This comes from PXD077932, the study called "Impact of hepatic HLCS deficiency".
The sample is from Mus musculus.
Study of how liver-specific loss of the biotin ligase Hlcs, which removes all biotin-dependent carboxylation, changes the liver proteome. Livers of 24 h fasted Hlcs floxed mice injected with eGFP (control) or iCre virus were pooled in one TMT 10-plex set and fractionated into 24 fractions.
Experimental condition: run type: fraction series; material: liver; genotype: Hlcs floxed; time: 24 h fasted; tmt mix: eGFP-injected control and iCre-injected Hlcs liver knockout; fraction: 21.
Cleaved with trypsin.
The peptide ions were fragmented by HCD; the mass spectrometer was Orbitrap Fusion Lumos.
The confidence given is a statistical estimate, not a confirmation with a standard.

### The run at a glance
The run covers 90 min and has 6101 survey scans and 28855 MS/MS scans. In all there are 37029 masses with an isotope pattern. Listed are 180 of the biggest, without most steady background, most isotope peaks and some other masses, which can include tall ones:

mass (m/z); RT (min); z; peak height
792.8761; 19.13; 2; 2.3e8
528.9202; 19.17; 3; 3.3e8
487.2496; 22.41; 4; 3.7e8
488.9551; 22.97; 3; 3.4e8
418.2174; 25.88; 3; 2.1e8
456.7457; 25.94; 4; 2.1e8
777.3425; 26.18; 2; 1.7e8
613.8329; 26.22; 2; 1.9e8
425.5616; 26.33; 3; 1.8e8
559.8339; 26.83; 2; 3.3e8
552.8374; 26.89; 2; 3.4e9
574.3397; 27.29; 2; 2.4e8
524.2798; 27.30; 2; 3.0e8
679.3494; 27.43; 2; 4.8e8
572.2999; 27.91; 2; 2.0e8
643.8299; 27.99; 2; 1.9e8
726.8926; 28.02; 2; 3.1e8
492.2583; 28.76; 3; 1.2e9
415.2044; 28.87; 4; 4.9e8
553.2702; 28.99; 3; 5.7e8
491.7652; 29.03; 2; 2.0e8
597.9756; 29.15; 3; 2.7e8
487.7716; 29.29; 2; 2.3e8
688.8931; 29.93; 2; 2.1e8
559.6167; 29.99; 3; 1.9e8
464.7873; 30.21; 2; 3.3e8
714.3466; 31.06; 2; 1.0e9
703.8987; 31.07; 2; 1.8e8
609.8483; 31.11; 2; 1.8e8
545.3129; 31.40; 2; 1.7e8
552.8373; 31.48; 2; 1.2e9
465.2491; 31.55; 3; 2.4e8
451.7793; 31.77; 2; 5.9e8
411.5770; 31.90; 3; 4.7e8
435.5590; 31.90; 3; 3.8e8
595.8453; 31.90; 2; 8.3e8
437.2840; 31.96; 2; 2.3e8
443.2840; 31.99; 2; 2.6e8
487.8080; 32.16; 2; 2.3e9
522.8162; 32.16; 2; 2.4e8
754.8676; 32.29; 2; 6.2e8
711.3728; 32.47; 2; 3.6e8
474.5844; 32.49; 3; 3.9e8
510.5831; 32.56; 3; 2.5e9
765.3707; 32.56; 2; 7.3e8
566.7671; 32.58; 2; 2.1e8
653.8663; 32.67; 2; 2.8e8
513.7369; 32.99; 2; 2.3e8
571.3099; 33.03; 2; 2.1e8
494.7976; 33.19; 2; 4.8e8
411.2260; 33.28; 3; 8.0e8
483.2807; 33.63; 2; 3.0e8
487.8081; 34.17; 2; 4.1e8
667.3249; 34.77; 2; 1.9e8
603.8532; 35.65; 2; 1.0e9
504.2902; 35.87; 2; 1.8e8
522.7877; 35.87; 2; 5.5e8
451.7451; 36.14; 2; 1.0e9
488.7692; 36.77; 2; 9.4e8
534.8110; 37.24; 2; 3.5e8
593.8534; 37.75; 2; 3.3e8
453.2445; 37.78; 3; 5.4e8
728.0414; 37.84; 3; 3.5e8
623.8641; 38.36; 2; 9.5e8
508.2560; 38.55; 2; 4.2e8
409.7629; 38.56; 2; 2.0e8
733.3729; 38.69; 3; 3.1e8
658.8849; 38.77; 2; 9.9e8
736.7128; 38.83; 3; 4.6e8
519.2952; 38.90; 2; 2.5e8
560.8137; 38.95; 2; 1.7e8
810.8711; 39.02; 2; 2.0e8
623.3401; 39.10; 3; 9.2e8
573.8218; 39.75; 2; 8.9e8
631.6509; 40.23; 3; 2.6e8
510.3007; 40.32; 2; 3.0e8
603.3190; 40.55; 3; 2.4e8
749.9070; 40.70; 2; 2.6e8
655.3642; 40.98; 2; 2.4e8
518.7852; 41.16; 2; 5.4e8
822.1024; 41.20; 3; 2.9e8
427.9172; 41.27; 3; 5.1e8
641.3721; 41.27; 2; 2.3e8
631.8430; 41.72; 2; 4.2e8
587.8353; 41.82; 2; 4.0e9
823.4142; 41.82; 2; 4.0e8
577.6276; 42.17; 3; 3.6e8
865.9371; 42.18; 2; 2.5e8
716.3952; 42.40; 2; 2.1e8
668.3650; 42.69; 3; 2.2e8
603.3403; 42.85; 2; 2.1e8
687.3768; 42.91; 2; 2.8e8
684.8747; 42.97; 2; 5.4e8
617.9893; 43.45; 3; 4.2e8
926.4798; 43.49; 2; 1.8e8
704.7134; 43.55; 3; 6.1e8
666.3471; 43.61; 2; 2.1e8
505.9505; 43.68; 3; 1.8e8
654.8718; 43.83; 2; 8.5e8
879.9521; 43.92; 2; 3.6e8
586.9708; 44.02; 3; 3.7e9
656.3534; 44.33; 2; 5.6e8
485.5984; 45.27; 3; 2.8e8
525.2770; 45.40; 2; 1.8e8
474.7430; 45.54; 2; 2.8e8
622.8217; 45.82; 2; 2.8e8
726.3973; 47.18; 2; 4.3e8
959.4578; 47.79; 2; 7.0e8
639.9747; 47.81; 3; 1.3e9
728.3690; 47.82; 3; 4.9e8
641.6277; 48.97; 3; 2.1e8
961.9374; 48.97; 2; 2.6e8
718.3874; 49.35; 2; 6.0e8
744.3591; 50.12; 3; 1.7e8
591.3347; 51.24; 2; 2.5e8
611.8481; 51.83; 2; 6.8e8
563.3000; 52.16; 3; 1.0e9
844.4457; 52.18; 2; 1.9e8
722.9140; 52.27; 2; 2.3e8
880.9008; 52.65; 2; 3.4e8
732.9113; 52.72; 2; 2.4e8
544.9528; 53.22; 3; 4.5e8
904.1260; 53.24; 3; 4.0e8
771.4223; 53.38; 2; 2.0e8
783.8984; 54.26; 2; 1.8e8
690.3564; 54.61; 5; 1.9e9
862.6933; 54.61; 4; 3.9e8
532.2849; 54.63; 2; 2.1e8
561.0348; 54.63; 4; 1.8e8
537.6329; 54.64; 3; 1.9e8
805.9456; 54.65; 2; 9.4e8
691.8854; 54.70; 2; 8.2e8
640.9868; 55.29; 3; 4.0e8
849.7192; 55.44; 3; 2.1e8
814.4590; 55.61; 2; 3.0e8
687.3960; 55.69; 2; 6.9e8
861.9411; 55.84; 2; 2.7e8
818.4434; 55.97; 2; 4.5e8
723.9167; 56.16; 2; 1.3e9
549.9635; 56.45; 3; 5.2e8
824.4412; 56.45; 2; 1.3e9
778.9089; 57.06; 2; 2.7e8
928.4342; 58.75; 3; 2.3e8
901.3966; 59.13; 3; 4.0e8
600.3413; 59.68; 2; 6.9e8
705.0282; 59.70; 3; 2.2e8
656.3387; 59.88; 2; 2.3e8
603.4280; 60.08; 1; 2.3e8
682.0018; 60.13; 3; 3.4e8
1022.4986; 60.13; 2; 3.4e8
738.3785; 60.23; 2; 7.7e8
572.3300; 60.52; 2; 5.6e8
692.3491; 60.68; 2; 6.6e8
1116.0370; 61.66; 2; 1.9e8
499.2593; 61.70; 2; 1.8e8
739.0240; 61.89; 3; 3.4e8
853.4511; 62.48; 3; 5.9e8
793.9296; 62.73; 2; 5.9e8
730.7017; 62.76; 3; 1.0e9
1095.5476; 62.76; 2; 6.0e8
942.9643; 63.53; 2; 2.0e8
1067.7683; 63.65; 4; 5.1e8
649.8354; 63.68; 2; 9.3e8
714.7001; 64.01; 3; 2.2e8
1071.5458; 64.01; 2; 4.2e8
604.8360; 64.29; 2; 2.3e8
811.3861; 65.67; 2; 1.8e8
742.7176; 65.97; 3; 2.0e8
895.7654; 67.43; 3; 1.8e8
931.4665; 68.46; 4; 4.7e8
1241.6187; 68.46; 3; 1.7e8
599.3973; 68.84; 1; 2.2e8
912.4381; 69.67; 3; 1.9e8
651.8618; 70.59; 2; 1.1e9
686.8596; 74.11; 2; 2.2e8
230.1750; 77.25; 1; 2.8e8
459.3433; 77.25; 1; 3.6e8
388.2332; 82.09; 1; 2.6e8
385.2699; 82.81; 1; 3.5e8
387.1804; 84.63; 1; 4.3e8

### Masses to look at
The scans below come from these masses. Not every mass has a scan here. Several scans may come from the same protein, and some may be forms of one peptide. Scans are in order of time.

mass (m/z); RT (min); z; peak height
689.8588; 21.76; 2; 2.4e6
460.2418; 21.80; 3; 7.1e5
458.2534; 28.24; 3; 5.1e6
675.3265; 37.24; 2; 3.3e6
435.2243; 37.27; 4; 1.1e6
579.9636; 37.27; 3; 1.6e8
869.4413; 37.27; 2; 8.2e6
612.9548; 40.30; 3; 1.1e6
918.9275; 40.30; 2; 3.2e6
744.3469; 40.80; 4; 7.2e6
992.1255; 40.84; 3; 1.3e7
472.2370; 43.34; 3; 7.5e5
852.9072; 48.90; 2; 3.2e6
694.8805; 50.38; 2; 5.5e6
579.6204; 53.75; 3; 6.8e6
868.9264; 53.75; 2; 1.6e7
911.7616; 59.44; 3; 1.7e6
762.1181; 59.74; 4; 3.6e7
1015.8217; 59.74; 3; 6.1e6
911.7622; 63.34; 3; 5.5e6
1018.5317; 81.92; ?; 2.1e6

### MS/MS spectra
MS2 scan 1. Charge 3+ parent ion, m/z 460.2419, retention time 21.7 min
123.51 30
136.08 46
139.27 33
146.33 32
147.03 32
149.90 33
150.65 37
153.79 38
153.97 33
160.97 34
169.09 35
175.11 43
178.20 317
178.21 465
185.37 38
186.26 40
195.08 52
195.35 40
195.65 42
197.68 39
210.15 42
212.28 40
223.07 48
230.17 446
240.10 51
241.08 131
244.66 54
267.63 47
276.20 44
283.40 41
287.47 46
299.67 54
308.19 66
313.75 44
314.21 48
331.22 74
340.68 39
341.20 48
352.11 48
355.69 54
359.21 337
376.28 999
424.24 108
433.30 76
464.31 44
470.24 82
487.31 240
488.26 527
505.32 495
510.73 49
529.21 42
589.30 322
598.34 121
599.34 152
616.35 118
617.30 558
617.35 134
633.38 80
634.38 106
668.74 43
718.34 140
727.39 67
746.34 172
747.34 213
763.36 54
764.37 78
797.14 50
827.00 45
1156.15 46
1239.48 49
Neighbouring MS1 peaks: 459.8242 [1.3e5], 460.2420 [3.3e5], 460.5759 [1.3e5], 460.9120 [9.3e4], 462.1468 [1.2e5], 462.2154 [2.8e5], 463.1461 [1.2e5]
Proposed peptides: {"(+229.16)-EEEEQEK(+229.16)": "98%"}
From: Caldesmon 1 (Cald1, E9QA15)
Identified fragments:
376.28,y1
505.32,y2
633.38,y3
359.21,b1
488.26,b2
617.30,b3
746.34,b4
487.31,y2-H2O
616.35,y3-NH3
308.19,y3-H2O++
470.24,b2-H2O
331.22,a1
589.30,a3
718.34,a4
230.17,cleaved tag

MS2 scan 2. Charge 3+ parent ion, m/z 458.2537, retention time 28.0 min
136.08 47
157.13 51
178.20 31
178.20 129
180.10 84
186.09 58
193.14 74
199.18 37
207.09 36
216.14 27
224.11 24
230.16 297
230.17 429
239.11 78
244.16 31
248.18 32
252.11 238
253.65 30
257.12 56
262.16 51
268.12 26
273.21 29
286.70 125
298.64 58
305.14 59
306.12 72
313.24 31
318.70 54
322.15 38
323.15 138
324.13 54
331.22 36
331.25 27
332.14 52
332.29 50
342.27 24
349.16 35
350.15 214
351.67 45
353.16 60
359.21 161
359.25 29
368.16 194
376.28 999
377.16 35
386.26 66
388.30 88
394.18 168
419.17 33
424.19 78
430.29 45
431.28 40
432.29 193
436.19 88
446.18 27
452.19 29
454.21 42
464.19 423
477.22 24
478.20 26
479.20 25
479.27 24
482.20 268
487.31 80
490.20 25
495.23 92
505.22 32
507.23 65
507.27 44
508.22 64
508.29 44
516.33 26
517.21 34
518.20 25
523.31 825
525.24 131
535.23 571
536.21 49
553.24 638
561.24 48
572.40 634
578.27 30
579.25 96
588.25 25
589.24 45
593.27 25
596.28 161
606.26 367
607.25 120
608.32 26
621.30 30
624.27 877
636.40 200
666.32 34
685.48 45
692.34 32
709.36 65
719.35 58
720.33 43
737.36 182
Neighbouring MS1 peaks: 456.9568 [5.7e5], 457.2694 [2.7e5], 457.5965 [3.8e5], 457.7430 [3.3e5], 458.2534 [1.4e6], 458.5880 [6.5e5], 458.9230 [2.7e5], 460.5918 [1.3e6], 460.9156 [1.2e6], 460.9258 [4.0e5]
Proposed peptides: {"ETHNAAIIM(+15.99)K(+229.16)": "99%"}
From: Glia maturation factor beta (Gmfb, Q9CQI3)
Identified fragments:
376.28,y1
523.31,y2
262.16,y2++
636.40,y3
318.70,y3++
368.16,b3
482.20,b4
553.24,b5
624.27,b6
737.36,b7
359.25,y1-NH3
230.16,y2-CH4SO++
253.65,y2-NH3++
572.40,y3-CH4SO
286.70,y3-CH4SO++
685.48,y4-CH4SO
350.15,b3-H2O
464.19,b4-H2O
535.23,b5-H2O
536.21,b5-NH3
268.12,b5-H2O++
606.26,b6-H2O
607.25,b6-NH3
719.35,b7-H2O
720.33,b7-NH3
454.21,a4
525.24,a5
596.28,a6
709.36,a7
186.09,internal NA
224.11,internal HN-CO
239.11,internal TH
252.11,internal HN
257.12,internal NAA
323.15,internal HNA
353.16,internal THN
394.18,internal HNAA
424.19,internal THNA
230.17,cleaved tag

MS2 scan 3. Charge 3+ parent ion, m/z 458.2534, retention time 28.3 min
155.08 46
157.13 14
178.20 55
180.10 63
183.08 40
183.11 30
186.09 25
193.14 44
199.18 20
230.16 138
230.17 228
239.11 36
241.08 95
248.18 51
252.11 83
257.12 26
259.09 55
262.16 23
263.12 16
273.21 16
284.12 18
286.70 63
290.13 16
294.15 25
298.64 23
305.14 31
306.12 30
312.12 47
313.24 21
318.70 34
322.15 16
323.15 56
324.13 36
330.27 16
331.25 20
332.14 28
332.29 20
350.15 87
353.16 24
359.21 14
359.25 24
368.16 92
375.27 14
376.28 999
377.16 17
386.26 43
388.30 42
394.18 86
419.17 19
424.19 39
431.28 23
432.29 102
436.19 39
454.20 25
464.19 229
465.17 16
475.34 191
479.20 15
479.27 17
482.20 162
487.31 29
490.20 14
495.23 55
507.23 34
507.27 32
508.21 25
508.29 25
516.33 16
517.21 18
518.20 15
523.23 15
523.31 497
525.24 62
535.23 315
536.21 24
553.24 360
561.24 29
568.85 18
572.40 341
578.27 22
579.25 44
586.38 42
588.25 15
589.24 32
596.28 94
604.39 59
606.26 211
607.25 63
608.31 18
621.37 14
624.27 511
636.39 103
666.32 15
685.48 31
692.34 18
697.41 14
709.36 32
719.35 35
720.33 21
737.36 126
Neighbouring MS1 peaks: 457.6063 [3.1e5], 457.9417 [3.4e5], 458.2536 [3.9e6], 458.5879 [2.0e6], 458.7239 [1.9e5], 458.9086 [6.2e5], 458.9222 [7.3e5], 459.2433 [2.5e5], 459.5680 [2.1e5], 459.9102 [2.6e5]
Same precursor as scan 2 and at about the same time. Shared peaks include scan 2's b5, b6, b7, y1, y2, y2++, y3 and y3++.
Proposed peptides: {"ETHNAAIIM(+15.99)K(+229.16)": "99%"}
From: Glia maturation factor beta (Gmfb, Q9CQI3)
Identified fragments:
376.28,y1
523.31,y2
262.16,y2++
636.39,y3
318.70,y3++
368.16,b3
482.20,b4
553.24,b5
624.27,b6
737.36,b7
359.25,y1-NH3
230.16,y2-CH4SO++
572.40,y3-CH4SO
286.70,y3-CH4SO++
685.48,y4-CH4SO
350.15,b3-H2O
464.19,b4-H2O
465.17,b4-NH3
535.23,b5-H2O
536.21,b5-NH3
606.26,b6-H2O
607.25,b6-NH3
719.35,b7-H2O
720.33,b7-NH3
454.20,a4
525.24,a5
596.28,a6
709.36,a7
186.09,internal NA
239.11,internal TH
252.11,internal HN
257.12,internal NAA
323.15,internal HNA
353.16,internal THN
394.18,internal HNAA
424.19,internal THNA
230.17,cleaved tag

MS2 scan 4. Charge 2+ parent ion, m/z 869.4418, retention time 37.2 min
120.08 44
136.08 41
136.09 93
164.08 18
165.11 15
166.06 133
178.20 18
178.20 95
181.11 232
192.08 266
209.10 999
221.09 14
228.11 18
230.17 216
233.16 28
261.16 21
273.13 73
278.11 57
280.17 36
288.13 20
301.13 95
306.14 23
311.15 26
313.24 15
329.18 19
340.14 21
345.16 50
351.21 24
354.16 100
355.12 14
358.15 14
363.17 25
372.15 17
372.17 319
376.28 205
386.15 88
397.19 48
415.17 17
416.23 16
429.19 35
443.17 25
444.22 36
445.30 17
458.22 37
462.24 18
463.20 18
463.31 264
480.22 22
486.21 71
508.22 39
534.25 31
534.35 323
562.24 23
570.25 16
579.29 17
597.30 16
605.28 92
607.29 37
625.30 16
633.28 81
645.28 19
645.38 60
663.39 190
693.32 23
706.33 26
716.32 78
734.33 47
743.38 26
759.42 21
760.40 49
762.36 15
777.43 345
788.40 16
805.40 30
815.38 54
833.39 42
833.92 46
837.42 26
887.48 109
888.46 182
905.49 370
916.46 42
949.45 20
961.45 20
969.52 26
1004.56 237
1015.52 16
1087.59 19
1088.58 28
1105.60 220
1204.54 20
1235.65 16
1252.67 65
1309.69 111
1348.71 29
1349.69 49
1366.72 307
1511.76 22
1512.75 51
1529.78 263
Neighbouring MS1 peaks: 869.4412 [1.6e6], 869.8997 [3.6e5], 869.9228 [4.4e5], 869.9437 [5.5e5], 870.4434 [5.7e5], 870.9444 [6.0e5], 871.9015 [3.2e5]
Proposed peptides: {"AHYGGFTVQNEASK(+229.16)": "99%"}
From: Fibrinogen beta chain (Fgb, Q8K0E8)
Identified fragments:
376.28,y1
463.31,y2
534.35,y3
663.39,y4
777.43,y5
905.49,y6
1004.56,y7
1105.60,y8
1252.67,y9
1309.69,y10
1366.72,y11
1529.78,y12
833.92,y13++
209.10,b2
372.17,b3
429.19,b4
486.21,b5
633.28,b6
734.33,b7
833.39,b8
961.45,b9
1204.54,b11
445.30,y2-H2O
645.38,y4-H2O
759.42,y5-H2O
760.40,y5-NH3
887.48,y6-H2O
888.46,y6-NH3
1087.59,y8-H2O
1088.58,y8-NH3
1235.65,y9-NH3
1348.71,y11-H2O
1349.69,y11-NH3
1511.76,y12-H2O
1512.75,y12-NH3
354.16,b3-H2O
716.32,b7-H2O
815.38,b8-H2O
181.11,a2
458.22,a5
605.28,a6
706.33,a7
805.40,a8
221.09,internal YG
273.13,internal HY-CO
278.11,internal YGG
288.13,internal GFT-H2O
301.13,internal HY
306.14,internal GFT
329.18,internal TVQ
358.15,internal HYG
363.17,internal GGFT
372.15,internal QNE
415.17,internal HYGG
120.08,imm. F
136.08,imm. Y
230.17,cleaved tag

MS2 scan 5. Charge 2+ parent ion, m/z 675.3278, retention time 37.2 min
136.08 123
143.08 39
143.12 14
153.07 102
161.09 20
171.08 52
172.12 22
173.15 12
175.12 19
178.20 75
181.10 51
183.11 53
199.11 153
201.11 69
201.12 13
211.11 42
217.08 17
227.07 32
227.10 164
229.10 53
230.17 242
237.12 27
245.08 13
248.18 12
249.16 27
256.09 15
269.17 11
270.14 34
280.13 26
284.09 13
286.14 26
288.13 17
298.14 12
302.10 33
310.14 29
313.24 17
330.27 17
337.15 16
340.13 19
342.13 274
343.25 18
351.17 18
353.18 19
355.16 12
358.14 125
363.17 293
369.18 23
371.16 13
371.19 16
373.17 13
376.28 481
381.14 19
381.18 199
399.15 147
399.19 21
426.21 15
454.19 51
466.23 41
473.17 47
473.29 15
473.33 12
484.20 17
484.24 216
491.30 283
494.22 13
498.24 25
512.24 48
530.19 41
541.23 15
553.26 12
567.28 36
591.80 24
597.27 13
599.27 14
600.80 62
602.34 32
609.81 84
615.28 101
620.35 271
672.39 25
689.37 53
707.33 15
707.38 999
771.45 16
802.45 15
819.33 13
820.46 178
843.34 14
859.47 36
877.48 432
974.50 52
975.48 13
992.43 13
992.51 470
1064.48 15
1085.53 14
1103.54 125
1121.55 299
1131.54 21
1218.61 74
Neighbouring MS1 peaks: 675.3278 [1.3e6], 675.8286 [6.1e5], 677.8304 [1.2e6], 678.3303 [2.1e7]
Proposed peptides: {"MPEDGLSEDK(+229.16)": "99%"}
From: Caldesmon 1 (Cald1, E9QA15)
Identified fragments:
376.28,y1
491.30,y2
620.35,y3
707.38,y4
820.46,y5
877.48,y6
992.51,y7
1121.55,y8
1218.61,y9
609.81,y9++
229.10,b2
358.14,b3
473.17,b4
530.19,b5
473.29,y2-H2O
602.34,y3-H2O
689.37,y4-H2O
802.45,y5-H2O
859.47,y6-H2O
974.50,y7-H2O
975.48,y7-NH3
1103.54,y8-H2O
600.80,y9-H2O++
340.13,b3-H2O
201.11,a2
183.11,internal LS-H2O
199.11,internal PE-CO
201.12,internal LS
217.08,internal SE
227.07,internal ED-H2O
227.10,internal PE
245.08,internal ED
284.09,internal EDG-H2O
286.14,internal DGL
302.10,internal EDG
342.13,internal PED
373.17,internal DGLS
399.15,internal PEDG
512.24,internal PEDGL
599.27,internal PEDGLS
230.17,cleaved tag

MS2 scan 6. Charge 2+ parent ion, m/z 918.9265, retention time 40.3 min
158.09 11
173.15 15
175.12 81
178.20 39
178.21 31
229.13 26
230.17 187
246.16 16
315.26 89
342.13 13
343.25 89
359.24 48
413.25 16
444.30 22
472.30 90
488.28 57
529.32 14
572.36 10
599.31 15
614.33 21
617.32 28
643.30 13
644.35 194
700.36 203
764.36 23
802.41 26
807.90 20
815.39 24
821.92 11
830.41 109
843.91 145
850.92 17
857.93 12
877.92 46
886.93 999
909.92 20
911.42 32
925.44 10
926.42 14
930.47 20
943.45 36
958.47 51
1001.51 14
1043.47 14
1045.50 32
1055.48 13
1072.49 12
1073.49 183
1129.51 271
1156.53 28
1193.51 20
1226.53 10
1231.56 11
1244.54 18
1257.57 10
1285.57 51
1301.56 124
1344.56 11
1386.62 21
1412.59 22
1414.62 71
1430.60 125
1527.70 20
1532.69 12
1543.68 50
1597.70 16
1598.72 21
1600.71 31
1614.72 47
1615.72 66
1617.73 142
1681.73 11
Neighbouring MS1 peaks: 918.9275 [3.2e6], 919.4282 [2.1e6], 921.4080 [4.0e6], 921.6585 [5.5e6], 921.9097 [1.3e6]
Proposed peptides: {"(+229.16)-IEGDGEQDM(+15.99)EEIAR": "99%"}
From: Caldesmon 1 (Cald1, E9QA15)
Identified fragments:
175.12,y1
246.16,y2
359.24,y3
488.28,y4
617.32,y5
764.36,y6
1193.51,y10
343.25,b1
472.30,b2
529.32,b3
644.35,b4
830.41,b6
958.47,b7
1073.49,b8
158.09,y1-NH3
229.13,y2-NH3
599.31,y5-H2O
700.36,y6-CH4SO
815.39,y7-CH4SO
943.45,y8-CH4SO
1072.49,y9-CH4SO
1129.51,y10-CH4SO
1244.54,y11-CH4SO
1301.56,y12-CH4SO
1430.60,y13-CH4SO
1055.48,b8-H2O
1156.53,b9-CH4SO
1285.57,b10-CH4SO
1414.62,b11-CH4SO
1527.70,b12-CH4SO
315.26,a1
444.30,a2
802.41,a6
930.47,a7
1045.50,a8
886.93,precursor-CH4SO++
909.92,precursor-H2O++
230.17,cleaved tag

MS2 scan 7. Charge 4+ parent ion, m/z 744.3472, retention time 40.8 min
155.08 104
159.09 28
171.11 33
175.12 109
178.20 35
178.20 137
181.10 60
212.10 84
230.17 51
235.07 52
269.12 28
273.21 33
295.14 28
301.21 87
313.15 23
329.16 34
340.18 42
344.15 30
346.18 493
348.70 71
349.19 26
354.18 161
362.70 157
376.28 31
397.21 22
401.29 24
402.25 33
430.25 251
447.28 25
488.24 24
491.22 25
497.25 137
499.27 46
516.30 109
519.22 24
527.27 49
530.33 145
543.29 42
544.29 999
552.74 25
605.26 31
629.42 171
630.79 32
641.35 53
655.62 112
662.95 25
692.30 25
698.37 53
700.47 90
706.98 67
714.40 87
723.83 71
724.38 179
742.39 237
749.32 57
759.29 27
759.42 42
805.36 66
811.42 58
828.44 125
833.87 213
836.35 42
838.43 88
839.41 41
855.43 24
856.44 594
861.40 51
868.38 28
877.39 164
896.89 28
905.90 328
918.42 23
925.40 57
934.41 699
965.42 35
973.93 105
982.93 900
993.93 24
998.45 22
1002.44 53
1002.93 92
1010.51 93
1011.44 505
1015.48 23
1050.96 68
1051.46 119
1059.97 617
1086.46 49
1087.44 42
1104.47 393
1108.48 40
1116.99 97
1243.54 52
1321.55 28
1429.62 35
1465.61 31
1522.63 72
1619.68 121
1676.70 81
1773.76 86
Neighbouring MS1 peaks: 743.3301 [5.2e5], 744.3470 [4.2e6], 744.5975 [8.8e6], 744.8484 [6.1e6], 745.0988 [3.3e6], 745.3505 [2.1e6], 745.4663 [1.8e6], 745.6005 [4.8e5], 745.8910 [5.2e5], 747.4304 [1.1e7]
Proposed peptides: {"(+229.16)-AENPTNPGPGGSGYWRPGNSGSGSDGNR": "99%"}
From: Fibrinogen alpha chain (Fga, E9PV24)
Identified fragments:
175.12,y1
346.18,y3
605.26,y6
692.30,y7
749.32,y8
836.35,y9
1104.47,y12
552.74,y12++
630.79,y13++
723.83,y14++
805.36,y15++
833.87,y16++
877.39,y17++
905.90,y18++
934.41,y19++
982.93,y20++
655.62,y20+++
1011.44,y21++
1059.97,y22++
706.98,y22+++
1116.99,y23++
301.21,b1
430.25,b2
544.29,b3
641.35,b4
742.39,b5
856.44,b6
1010.51,b8
329.16,y3-NH3
1086.46,y12-H2O
1087.44,y12-NH3
1243.54,y13-NH3
1429.62,y14-NH3
868.38,y17-H2O++
896.89,y18-H2O++
925.40,y19-H2O++
973.93,y20-H2O++
1002.44,y21-H2O++
1002.93,y21-NH3++
1050.96,y22-H2O++
1051.46,y22-NH3++
1108.48,y23-NH3++
527.27,b3-NH3
724.38,b5-H2O
838.43,b6-H2O
839.41,b6-NH3
273.21,a1
402.25,a2
516.30,a3
714.40,a5
828.44,a6
155.08,internal PG
212.10,internal NP
269.12,internal NPG
295.14,internal NPT-H2O
313.15,internal NPT
519.22,internal PGGSGY
159.09,imm. W
230.17,cleaved tag

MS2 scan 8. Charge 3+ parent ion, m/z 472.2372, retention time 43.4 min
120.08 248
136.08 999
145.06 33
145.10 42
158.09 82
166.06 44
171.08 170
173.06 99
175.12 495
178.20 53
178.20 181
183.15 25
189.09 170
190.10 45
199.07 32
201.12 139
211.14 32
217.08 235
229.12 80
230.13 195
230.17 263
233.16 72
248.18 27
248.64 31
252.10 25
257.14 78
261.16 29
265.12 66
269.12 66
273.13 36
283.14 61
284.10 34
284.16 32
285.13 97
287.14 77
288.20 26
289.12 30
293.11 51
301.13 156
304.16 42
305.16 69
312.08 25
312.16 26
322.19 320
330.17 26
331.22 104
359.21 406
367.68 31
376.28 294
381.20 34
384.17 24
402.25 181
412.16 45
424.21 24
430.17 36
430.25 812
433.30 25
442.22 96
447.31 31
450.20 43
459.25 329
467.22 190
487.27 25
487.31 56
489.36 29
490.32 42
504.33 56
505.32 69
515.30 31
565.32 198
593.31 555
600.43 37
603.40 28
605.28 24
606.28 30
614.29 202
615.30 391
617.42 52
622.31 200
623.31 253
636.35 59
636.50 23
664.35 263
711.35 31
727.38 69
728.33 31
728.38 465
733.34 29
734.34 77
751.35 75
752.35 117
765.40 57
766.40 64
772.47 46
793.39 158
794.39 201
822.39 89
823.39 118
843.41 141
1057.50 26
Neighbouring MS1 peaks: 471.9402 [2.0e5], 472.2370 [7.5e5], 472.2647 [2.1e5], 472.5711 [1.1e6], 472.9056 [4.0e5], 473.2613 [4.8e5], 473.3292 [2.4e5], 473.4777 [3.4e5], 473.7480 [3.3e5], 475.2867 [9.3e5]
Proposed peptides: {"(+229.16)-EAYAEYHFR": "99%"}
From: Fibrinogen alpha chain (Fga, E9PV24)
Identified fragments:
175.12,y1
322.19,y2
459.25,y3
230.13,y3++
622.31,y4
751.35,y5
822.39,y6
359.21,b1
430.25,b2
593.31,b3
664.35,b4
793.39,b5
158.09,y1-NH3
305.16,y2-NH3
442.22,y3-NH3
605.28,y4-NH3
733.34,y5-H2O
331.22,a1
402.25,a2
565.32,a3
636.35,a4
765.40,a5
257.14,internal HF-CO
265.12,internal EY-CO
273.13,internal YH-CO
285.13,internal HF
293.11,internal EY
301.13,internal YH
412.16,internal EYH-H2O
430.17,internal EYH
120.08,imm. F
136.08,imm. Y
230.17,cleaved tag

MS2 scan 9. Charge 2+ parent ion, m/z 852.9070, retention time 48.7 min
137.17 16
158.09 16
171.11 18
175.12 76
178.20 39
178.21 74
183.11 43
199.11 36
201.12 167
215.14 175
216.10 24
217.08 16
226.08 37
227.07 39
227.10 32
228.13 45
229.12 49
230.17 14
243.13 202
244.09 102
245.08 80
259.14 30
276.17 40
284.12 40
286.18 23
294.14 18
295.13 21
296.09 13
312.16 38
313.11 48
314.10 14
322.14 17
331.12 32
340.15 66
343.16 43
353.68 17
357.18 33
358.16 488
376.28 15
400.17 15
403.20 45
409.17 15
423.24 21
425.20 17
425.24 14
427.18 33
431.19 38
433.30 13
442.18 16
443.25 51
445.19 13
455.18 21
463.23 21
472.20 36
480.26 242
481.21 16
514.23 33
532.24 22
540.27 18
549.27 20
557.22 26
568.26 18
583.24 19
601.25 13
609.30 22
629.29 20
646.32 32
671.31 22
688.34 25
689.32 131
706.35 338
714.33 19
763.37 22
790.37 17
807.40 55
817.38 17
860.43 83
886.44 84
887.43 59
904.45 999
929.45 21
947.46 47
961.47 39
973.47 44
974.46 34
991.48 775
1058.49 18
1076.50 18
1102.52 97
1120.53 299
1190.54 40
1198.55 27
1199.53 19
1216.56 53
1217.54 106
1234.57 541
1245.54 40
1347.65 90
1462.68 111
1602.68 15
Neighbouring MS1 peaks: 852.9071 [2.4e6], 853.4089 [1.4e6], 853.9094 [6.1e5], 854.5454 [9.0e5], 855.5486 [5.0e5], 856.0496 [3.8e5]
Proposed peptides: {"LEDINESPTPEGFTR": "99%"}
From: Cytochrome P450 2A12 (Cyp2a12, P56593)
Identified fragments:
175.12,y1
276.17,y2
423.24,y3
480.26,y4
609.30,y5
706.35,y6
807.40,y7
904.45,y8
991.48,y9
1120.53,y10
1234.57,y11
1347.65,y12
1462.68,y13
243.13,b2
358.16,b3
714.33,b6
158.09,y1-NH3
259.14,y2-NH3
463.23,y4-NH3
688.34,y6-H2O
689.32,y6-NH3
790.37,y7-NH3
886.44,y8-H2O
887.43,y8-NH3
973.47,y9-H2O
974.46,y9-NH3
1102.52,y10-H2O
1216.56,y11-H2O
1217.54,y11-NH3
340.15,b3-H2O
568.26,b5-NH3
215.14,a2
171.11,internal PT-CO
199.11,internal PT
201.12,internal DI-CO
216.10,internal NE-CO
217.08,internal ES
226.08,internal NE-H2O
227.07,internal ED-H2O
227.10,internal PE
228.13,internal IN
229.12,internal DI
244.09,internal NE
245.08,internal ED
284.12,internal PEG
313.11,internal NES-H2O
331.12,internal NES
343.16,internal DIN
357.18,internal INE
425.20,internal PTPE
431.19,internal PEGF
472.20,internal EDIN
532.24,internal PEGFT
629.29,internal PTPEGF

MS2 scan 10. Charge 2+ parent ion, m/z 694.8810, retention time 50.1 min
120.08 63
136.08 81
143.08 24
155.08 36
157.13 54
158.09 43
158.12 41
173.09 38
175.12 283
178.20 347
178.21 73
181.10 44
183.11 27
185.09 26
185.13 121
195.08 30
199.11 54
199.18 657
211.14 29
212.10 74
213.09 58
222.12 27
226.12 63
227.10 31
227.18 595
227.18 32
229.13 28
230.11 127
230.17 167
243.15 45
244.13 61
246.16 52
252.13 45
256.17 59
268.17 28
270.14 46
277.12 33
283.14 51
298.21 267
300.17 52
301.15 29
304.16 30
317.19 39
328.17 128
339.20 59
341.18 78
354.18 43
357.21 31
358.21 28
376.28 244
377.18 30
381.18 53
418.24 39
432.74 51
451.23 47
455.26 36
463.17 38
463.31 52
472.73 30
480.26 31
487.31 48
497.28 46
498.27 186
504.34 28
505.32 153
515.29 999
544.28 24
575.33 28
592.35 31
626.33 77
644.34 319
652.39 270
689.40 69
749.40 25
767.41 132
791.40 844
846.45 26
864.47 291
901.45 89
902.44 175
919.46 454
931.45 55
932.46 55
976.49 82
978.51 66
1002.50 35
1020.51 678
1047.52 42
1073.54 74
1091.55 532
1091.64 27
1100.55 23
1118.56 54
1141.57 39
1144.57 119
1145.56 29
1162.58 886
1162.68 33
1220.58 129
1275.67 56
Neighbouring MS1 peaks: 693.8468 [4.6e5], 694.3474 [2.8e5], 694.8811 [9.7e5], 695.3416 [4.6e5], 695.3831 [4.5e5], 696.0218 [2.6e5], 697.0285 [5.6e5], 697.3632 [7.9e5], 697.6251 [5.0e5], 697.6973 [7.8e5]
Proposed peptides: {"ILAATQFEPTAAR": "99%"}
From: Endoplasmic reticulum aminopeptidase 1 (Erap1, Q9EQH2)
Identified fragments:
175.12,y1
246.16,y2
317.19,y3
418.24,y4
515.29,y5
644.34,y6
791.40,y7
919.46,y8
1020.51,y9
1091.55,y10
1162.58,y11
1275.67,y12
227.18,b2
298.21,b3
158.09,y1-NH3
229.13,y2-NH3
300.17,y3-NH3
497.28,y5-H2O
498.27,y5-NH3
626.33,y6-H2O
901.45,y8-H2O
902.44,y8-NH3
451.23,y8-H2O++
1002.50,y9-H2O
1073.54,y10-H2O
1144.57,y11-H2O
1145.56,y11-NH3
199.18,a2
143.08,internal AA
155.08,internal AT-H2O
157.13,internal LA-CO
173.09,internal AT
181.10,internal PT-H2O
185.13,internal LA
199.11,internal PT
212.10,internal TQ-H2O
226.12,internal AAT-H2O
227.10,internal EP
230.11,internal TQ
244.13,internal AAT
252.13,internal PTA-H2O
256.17,internal LAA
270.14,internal PTA
277.12,internal FE
283.14,internal ATQ-H2O
301.15,internal ATQ
341.18,internal PTAA
357.21,internal LAAT
377.18,internal TQF
120.08,imm. F

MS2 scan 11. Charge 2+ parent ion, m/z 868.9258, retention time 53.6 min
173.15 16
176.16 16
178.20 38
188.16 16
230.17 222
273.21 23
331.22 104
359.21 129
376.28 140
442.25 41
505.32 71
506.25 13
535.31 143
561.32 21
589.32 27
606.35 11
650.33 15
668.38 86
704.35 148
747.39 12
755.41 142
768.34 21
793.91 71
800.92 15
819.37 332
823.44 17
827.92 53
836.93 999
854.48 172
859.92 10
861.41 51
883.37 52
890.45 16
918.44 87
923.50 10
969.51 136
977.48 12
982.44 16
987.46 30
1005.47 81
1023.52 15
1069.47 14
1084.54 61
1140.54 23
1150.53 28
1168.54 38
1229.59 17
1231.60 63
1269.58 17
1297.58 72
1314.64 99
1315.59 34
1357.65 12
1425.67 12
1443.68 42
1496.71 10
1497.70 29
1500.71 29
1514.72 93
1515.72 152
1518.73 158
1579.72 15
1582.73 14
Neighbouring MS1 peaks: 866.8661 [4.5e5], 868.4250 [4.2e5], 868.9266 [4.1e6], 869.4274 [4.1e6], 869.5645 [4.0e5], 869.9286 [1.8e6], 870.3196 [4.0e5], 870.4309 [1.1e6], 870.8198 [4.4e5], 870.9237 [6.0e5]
Proposed peptides: {"(+229.16)-EM(+15.99)FDDVSYEK(+229.16)": "99%"}
From: Endoplasmic reticulum aminopeptidase 1 (Erap1, Q9EQH2)
Identified fragments:
376.28,y1
505.32,y2
668.38,y3
755.41,y4
854.48,y5
969.51,y6
1084.54,y7
1231.60,y8
359.21,b1
506.25,b2
768.34,b4
883.37,b5
982.44,b6
1069.47,b7
1314.64,y9-CH4SO
442.25,b2-CH4SO
589.32,b3-CH4SO
704.35,b4-CH4SO
819.37,b5-CH4SO
918.44,b6-CH4SO
1005.47,b7-CH4SO
1168.54,b8-CH4SO
1297.58,b9-CH4SO
331.22,a1
836.93,precursor-CH4SO++
859.92,precursor-H2O++
230.17,cleaved tag

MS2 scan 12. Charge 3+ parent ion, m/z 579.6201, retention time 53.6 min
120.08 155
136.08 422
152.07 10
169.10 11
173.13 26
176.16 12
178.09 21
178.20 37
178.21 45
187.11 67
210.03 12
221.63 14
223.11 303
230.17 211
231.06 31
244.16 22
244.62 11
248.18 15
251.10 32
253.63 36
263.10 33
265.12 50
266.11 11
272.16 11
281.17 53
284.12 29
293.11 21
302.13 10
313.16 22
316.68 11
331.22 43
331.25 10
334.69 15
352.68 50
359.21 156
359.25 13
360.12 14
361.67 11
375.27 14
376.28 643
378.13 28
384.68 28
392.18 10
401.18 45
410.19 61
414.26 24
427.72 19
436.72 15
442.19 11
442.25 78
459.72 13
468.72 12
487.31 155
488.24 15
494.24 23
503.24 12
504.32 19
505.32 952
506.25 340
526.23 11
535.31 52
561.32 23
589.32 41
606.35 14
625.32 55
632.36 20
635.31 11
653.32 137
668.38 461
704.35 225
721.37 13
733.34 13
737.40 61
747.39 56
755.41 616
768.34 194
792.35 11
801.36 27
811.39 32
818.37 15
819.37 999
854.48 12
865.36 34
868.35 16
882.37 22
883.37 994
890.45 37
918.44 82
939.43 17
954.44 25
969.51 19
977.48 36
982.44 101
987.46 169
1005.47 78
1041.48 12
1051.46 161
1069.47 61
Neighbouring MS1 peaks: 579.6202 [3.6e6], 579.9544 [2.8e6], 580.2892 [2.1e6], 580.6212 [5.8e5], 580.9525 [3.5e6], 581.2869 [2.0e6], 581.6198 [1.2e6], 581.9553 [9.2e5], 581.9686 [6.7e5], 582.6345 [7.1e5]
Same neutral mass as scan 11, at another charge and at about the same time. Recurring here: scan 11's b6, b7, y1, y2, y3, y4, y5 and y6.
Proposed peptides: {"(+229.16)-EM(+15.99)FDDVSYEK(+229.16)": "99%"}
From: Endoplasmic reticulum aminopeptidase 1 (Erap1, Q9EQH2)
Identified fragments:
376.28,y1
505.32,y2
668.38,y3
334.69,y3++
755.41,y4
854.48,y5
969.51,y6
359.21,b1
506.25,b2
653.32,b3
768.34,b4
883.37,b5
982.44,b6
1069.47,b7
359.25,y1-NH3
487.31,y2-H2O
244.16,y2-H2O++
737.40,y4-H2O
442.25,b2-CH4SO
488.24,b2-H2O
589.32,b3-CH4SO
635.31,b3-H2O
704.35,b4-CH4SO
819.37,b5-CH4SO
865.36,b5-H2O
918.44,b6-CH4SO
1005.47,b7-CH4SO
1051.46,b7-H2O
331.22,a1
625.32,a3
954.44,a6
1041.48,a7
169.10,internal VS-H2O
187.11,internal VS
223.11,internal SY-CO
231.06,internal DD
251.10,internal SY
263.10,internal FD
265.12,internal YE-CO
284.12,internal DVS-H2O
293.11,internal YE
302.13,internal DVS
378.13,internal FDD
120.08,imm. F
136.08,imm. Y
230.17,cleaved tag

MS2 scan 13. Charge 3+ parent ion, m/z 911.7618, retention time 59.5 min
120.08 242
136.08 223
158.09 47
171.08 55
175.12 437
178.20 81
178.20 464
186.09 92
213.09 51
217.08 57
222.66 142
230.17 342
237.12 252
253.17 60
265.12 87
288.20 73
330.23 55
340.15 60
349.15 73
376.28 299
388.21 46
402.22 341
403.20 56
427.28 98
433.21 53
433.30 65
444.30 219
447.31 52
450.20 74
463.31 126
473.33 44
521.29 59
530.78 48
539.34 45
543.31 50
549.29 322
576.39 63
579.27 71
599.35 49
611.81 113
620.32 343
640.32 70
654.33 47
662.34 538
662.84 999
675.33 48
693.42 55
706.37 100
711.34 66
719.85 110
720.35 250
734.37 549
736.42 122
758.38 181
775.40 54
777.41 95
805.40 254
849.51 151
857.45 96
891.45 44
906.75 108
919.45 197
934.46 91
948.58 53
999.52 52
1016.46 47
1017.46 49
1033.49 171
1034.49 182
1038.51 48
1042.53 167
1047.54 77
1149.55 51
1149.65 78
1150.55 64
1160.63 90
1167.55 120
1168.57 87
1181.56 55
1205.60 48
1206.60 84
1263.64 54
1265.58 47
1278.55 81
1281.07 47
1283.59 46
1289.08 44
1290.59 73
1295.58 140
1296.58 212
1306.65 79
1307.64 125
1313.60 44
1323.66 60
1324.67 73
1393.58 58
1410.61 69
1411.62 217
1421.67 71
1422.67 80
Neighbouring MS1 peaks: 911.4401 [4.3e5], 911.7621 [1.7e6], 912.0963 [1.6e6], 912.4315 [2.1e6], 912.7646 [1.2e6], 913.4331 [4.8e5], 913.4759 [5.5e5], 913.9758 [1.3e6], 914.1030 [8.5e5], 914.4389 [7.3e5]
Proposed peptides: {"(+229.16)-GDFANANNFDN(+0.98)TYGQVSEDLRR": "99%"}
From: Fibrinogen alpha chain (Fga, E9PV24)
Identified fragments:
175.12,y1
444.30,y3
222.66,y3++
775.40,y6
388.21,y6++
611.81,y10++
1323.66,y11
662.34,y11++
719.85,y12++
402.22,b2
549.29,b3
620.32,b4
734.37,b5
805.40,b6
919.45,b7
1033.49,b8
1295.58,b10
1410.61,b11
158.09,y1-NH3
427.28,y3-NH3
758.38,y6-NH3
857.45,y7-NH3
1042.53,y9-NH3
1205.60,y10-NH3
1421.67,y12-NH3
1016.46,b8-NH3
1278.55,b10-NH3
1393.58,b11-NH3
521.29,a3
706.37,a5
777.41,a6
891.45,a7
186.09,internal AN
217.08,internal N(+0.98)T
237.12,internal TY-CO
265.12,internal TY
349.15,internal YGQ
450.20,internal TYGQ
120.08,imm. F
136.08,imm. Y
230.17,cleaved tag
1017.46,b8-NH3 iso1
1034.49,b8 iso1
1296.58,b10 iso1
1324.67,y11 iso1
1422.67,y12-NH3 iso1

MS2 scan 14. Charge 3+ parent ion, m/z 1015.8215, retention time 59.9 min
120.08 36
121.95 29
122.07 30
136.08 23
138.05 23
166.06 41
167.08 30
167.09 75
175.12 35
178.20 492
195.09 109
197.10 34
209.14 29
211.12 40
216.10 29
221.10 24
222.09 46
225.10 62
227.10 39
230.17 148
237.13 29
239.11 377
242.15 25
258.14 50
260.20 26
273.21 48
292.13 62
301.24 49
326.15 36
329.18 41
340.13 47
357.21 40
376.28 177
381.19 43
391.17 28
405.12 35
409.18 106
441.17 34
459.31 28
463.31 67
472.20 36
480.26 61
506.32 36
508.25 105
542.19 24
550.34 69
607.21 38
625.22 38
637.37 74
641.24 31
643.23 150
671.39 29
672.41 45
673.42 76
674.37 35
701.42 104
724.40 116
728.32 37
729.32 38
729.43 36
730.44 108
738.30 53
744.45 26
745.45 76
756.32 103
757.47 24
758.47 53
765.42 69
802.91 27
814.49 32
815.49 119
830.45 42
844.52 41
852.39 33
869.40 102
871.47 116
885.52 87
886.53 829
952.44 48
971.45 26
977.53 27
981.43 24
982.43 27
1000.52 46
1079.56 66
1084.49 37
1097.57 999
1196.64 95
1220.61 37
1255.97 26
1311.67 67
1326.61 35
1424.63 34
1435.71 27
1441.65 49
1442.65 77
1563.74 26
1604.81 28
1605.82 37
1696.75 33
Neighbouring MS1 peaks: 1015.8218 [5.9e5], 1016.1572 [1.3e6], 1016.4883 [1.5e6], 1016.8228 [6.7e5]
Proposed peptides: {"THSDSDILTNIEDPSSHVPEFSSSSK(+229.16)": "99%"}
From: Fibrinogen alpha chain (Fga, E9PV24)
Identified fragments:
376.28,y1
463.31,y2
550.34,y3
637.37,y4
724.40,y5
871.47,y6
1000.52,y7
1097.57,y8
1196.64,y9
1604.81,y13
802.91,y13++
239.11,b2
326.15,b3
441.17,b4
643.23,b6
756.32,b7
869.40,b8
1084.49,b10
1326.61,b12
1441.65,b13
1079.56,y8-H2O
221.10,b2-H2O
625.22,b6-H2O
738.30,b7-H2O
952.44,b9-H2O
211.12,a2
728.32,a7
329.18,internal LTN
340.13,internal HSD
405.12,internal SDSD
409.18,internal PSSH
472.20,internal NIED
508.25,internal PSSHV
120.08,imm. F
230.17,cleaved tag
1442.65,b13 iso1
1605.82,y13 iso1

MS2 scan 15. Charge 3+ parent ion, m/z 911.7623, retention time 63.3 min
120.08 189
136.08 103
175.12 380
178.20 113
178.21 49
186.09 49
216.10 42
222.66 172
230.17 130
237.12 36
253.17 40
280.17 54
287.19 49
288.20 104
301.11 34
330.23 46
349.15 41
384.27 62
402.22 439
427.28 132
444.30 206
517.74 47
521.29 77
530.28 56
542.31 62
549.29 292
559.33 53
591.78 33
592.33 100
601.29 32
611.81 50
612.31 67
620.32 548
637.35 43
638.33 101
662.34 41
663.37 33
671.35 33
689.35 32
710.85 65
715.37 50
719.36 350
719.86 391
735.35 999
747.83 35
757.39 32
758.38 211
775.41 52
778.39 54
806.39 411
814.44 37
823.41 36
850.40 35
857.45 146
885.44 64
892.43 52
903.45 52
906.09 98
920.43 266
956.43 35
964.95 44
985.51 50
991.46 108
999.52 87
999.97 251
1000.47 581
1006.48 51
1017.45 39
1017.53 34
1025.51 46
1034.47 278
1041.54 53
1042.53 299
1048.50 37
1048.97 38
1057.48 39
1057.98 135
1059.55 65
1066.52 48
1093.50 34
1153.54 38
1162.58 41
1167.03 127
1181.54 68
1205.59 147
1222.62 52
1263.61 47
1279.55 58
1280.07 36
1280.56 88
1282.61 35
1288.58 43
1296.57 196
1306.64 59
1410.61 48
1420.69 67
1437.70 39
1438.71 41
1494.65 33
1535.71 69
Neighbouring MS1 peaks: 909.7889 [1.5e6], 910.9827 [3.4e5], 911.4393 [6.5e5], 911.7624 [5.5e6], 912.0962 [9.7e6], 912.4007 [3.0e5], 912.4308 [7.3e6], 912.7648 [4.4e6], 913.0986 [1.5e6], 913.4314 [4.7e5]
The same precursor as scan 13, but 4 min later. A modification may sit on another residue here, which would move the fragments between the two sites. Shared peaks include scan 13's b4, b11, y1, y3, y3++, y6, y10++ and y11++.
Proposed peptides: {"(+229.16)-GDFAN(+0.98)ANNFDNTYGQVSEDLRR": "99%"}
From: Fibrinogen alpha chain (Fga, E9PV24)
Identified fragments:
175.12,y1
444.30,y3
222.66,y3++
559.33,y4
280.17,y4++
775.41,y6
1059.55,y9
530.28,y9++
1222.62,y10
611.81,y10++
662.34,y11++
1437.70,y12
719.36,y12++
850.40,y14++
999.97,y17++
1057.48,y18++
287.19,b1
402.22,b2
549.29,b3
620.32,b4
735.35,b5
806.39,b6
920.43,b7
1034.47,b8
1181.54,b9
1296.57,b10
1410.61,b11
427.28,y3-NH3
542.31,y4-NH3
671.35,y5-NH3
757.39,y6-H2O
758.38,y6-NH3
857.45,y7-NH3
985.51,y8-NH3
1041.54,y9-H2O
1042.53,y9-NH3
1205.59,y10-NH3
1306.64,y11-NH3
1420.69,y12-NH3
710.85,y12-NH3++
1535.71,y13-NH3
991.46,y17-NH3++
1048.97,y18-NH3++
1017.45,b8-NH3
1279.55,b10-NH3
521.29,a3
592.33,a4
778.39,a6
892.43,a7
1006.48,a8
1153.54,a9
906.09,precursor-NH3+++
186.09,internal AN
216.10,internal NT
301.11,internal N(+0.98)AN
349.15,internal YGQ
120.08,imm. F
136.08,imm. Y
230.17,cleaved tag
612.31,y10++ iso1
719.86,y12++ iso1
1000.47,y17++ iso1
1438.71,y12 iso1

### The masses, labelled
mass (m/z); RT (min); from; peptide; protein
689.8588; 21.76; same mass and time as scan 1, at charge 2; (+229.16)-EEEEQEK(+229.16); Cald1
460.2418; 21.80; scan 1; (+229.16)-EEEEQEK(+229.16); Cald1
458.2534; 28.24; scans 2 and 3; ETHNAAIIM(+15.99)K(+229.16); Gmfb
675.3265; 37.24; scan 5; MPEDGLSEDK(+229.16); Cald1
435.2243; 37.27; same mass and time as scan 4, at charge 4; AHYGGFTVQNEASK(+229.16); Fgb
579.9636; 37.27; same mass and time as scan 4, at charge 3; AHYGGFTVQNEASK(+229.16); Fgb
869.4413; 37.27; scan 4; AHYGGFTVQNEASK(+229.16); Fgb
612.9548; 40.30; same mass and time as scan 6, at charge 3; (+229.16)-IEGDGEQDM(+15.99)EEIAR; Cald1
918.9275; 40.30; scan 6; (+229.16)-IEGDGEQDM(+15.99)EEIAR; Cald1
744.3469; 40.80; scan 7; (+229.16)-AENPTNPGPGGSGYWRPGNSGSGSDGNR; Fga
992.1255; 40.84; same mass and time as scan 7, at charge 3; (+229.16)-AENPTNPGPGGSGYWRPGNSGSGSDGNR; Fga
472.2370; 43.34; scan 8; (+229.16)-EAYAEYHFR; Fga
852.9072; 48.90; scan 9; LEDINESPTPEGFTR; Cyp2a12
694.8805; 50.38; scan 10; ILAATQFEPTAAR; Erap1
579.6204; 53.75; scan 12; (+229.16)-EM(+15.99)FDDVSYEK(+229.16); Erap1
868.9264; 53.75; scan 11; (+229.16)-EM(+15.99)FDDVSYEK(+229.16); Erap1
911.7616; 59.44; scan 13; (+229.16)-GDFANANNFDN(+0.98)TYGQVSEDLRR; Fga
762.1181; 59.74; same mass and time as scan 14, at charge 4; THSDSDILTNIEDPSSHVPEFSSSSK(+229.16); Fga
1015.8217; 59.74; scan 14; THSDSDILTNIEDPSSHVPEFSSSSK(+229.16); Fga
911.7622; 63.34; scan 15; (+229.16)-GDFAN(+0.98)ANNFDNTYGQVSEDLRR; Fga
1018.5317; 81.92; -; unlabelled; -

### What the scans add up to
- Scans 1, 5 and 6: 3 peptides of Caldesmon 1 (Cald1, E9QA15). These scans cover residues 189-195, 238-251 and 598-607 of its 768 residues.
- Scans 7, 8, 13, 14 and 15: 4 peptides of Fibrinogen alpha chain (Fga, E9PV24). These scans cover residues 116-137, 296-323, 486-511 and 658-666 of its 789 residues.
- Scans 10, 11 and 12: 2 peptides of Endoplasmic reticulum aminopeptidase 1 (Erap1, Q9EQH2). These scans cover residues 165-177 and 420-429 of its 930 residues.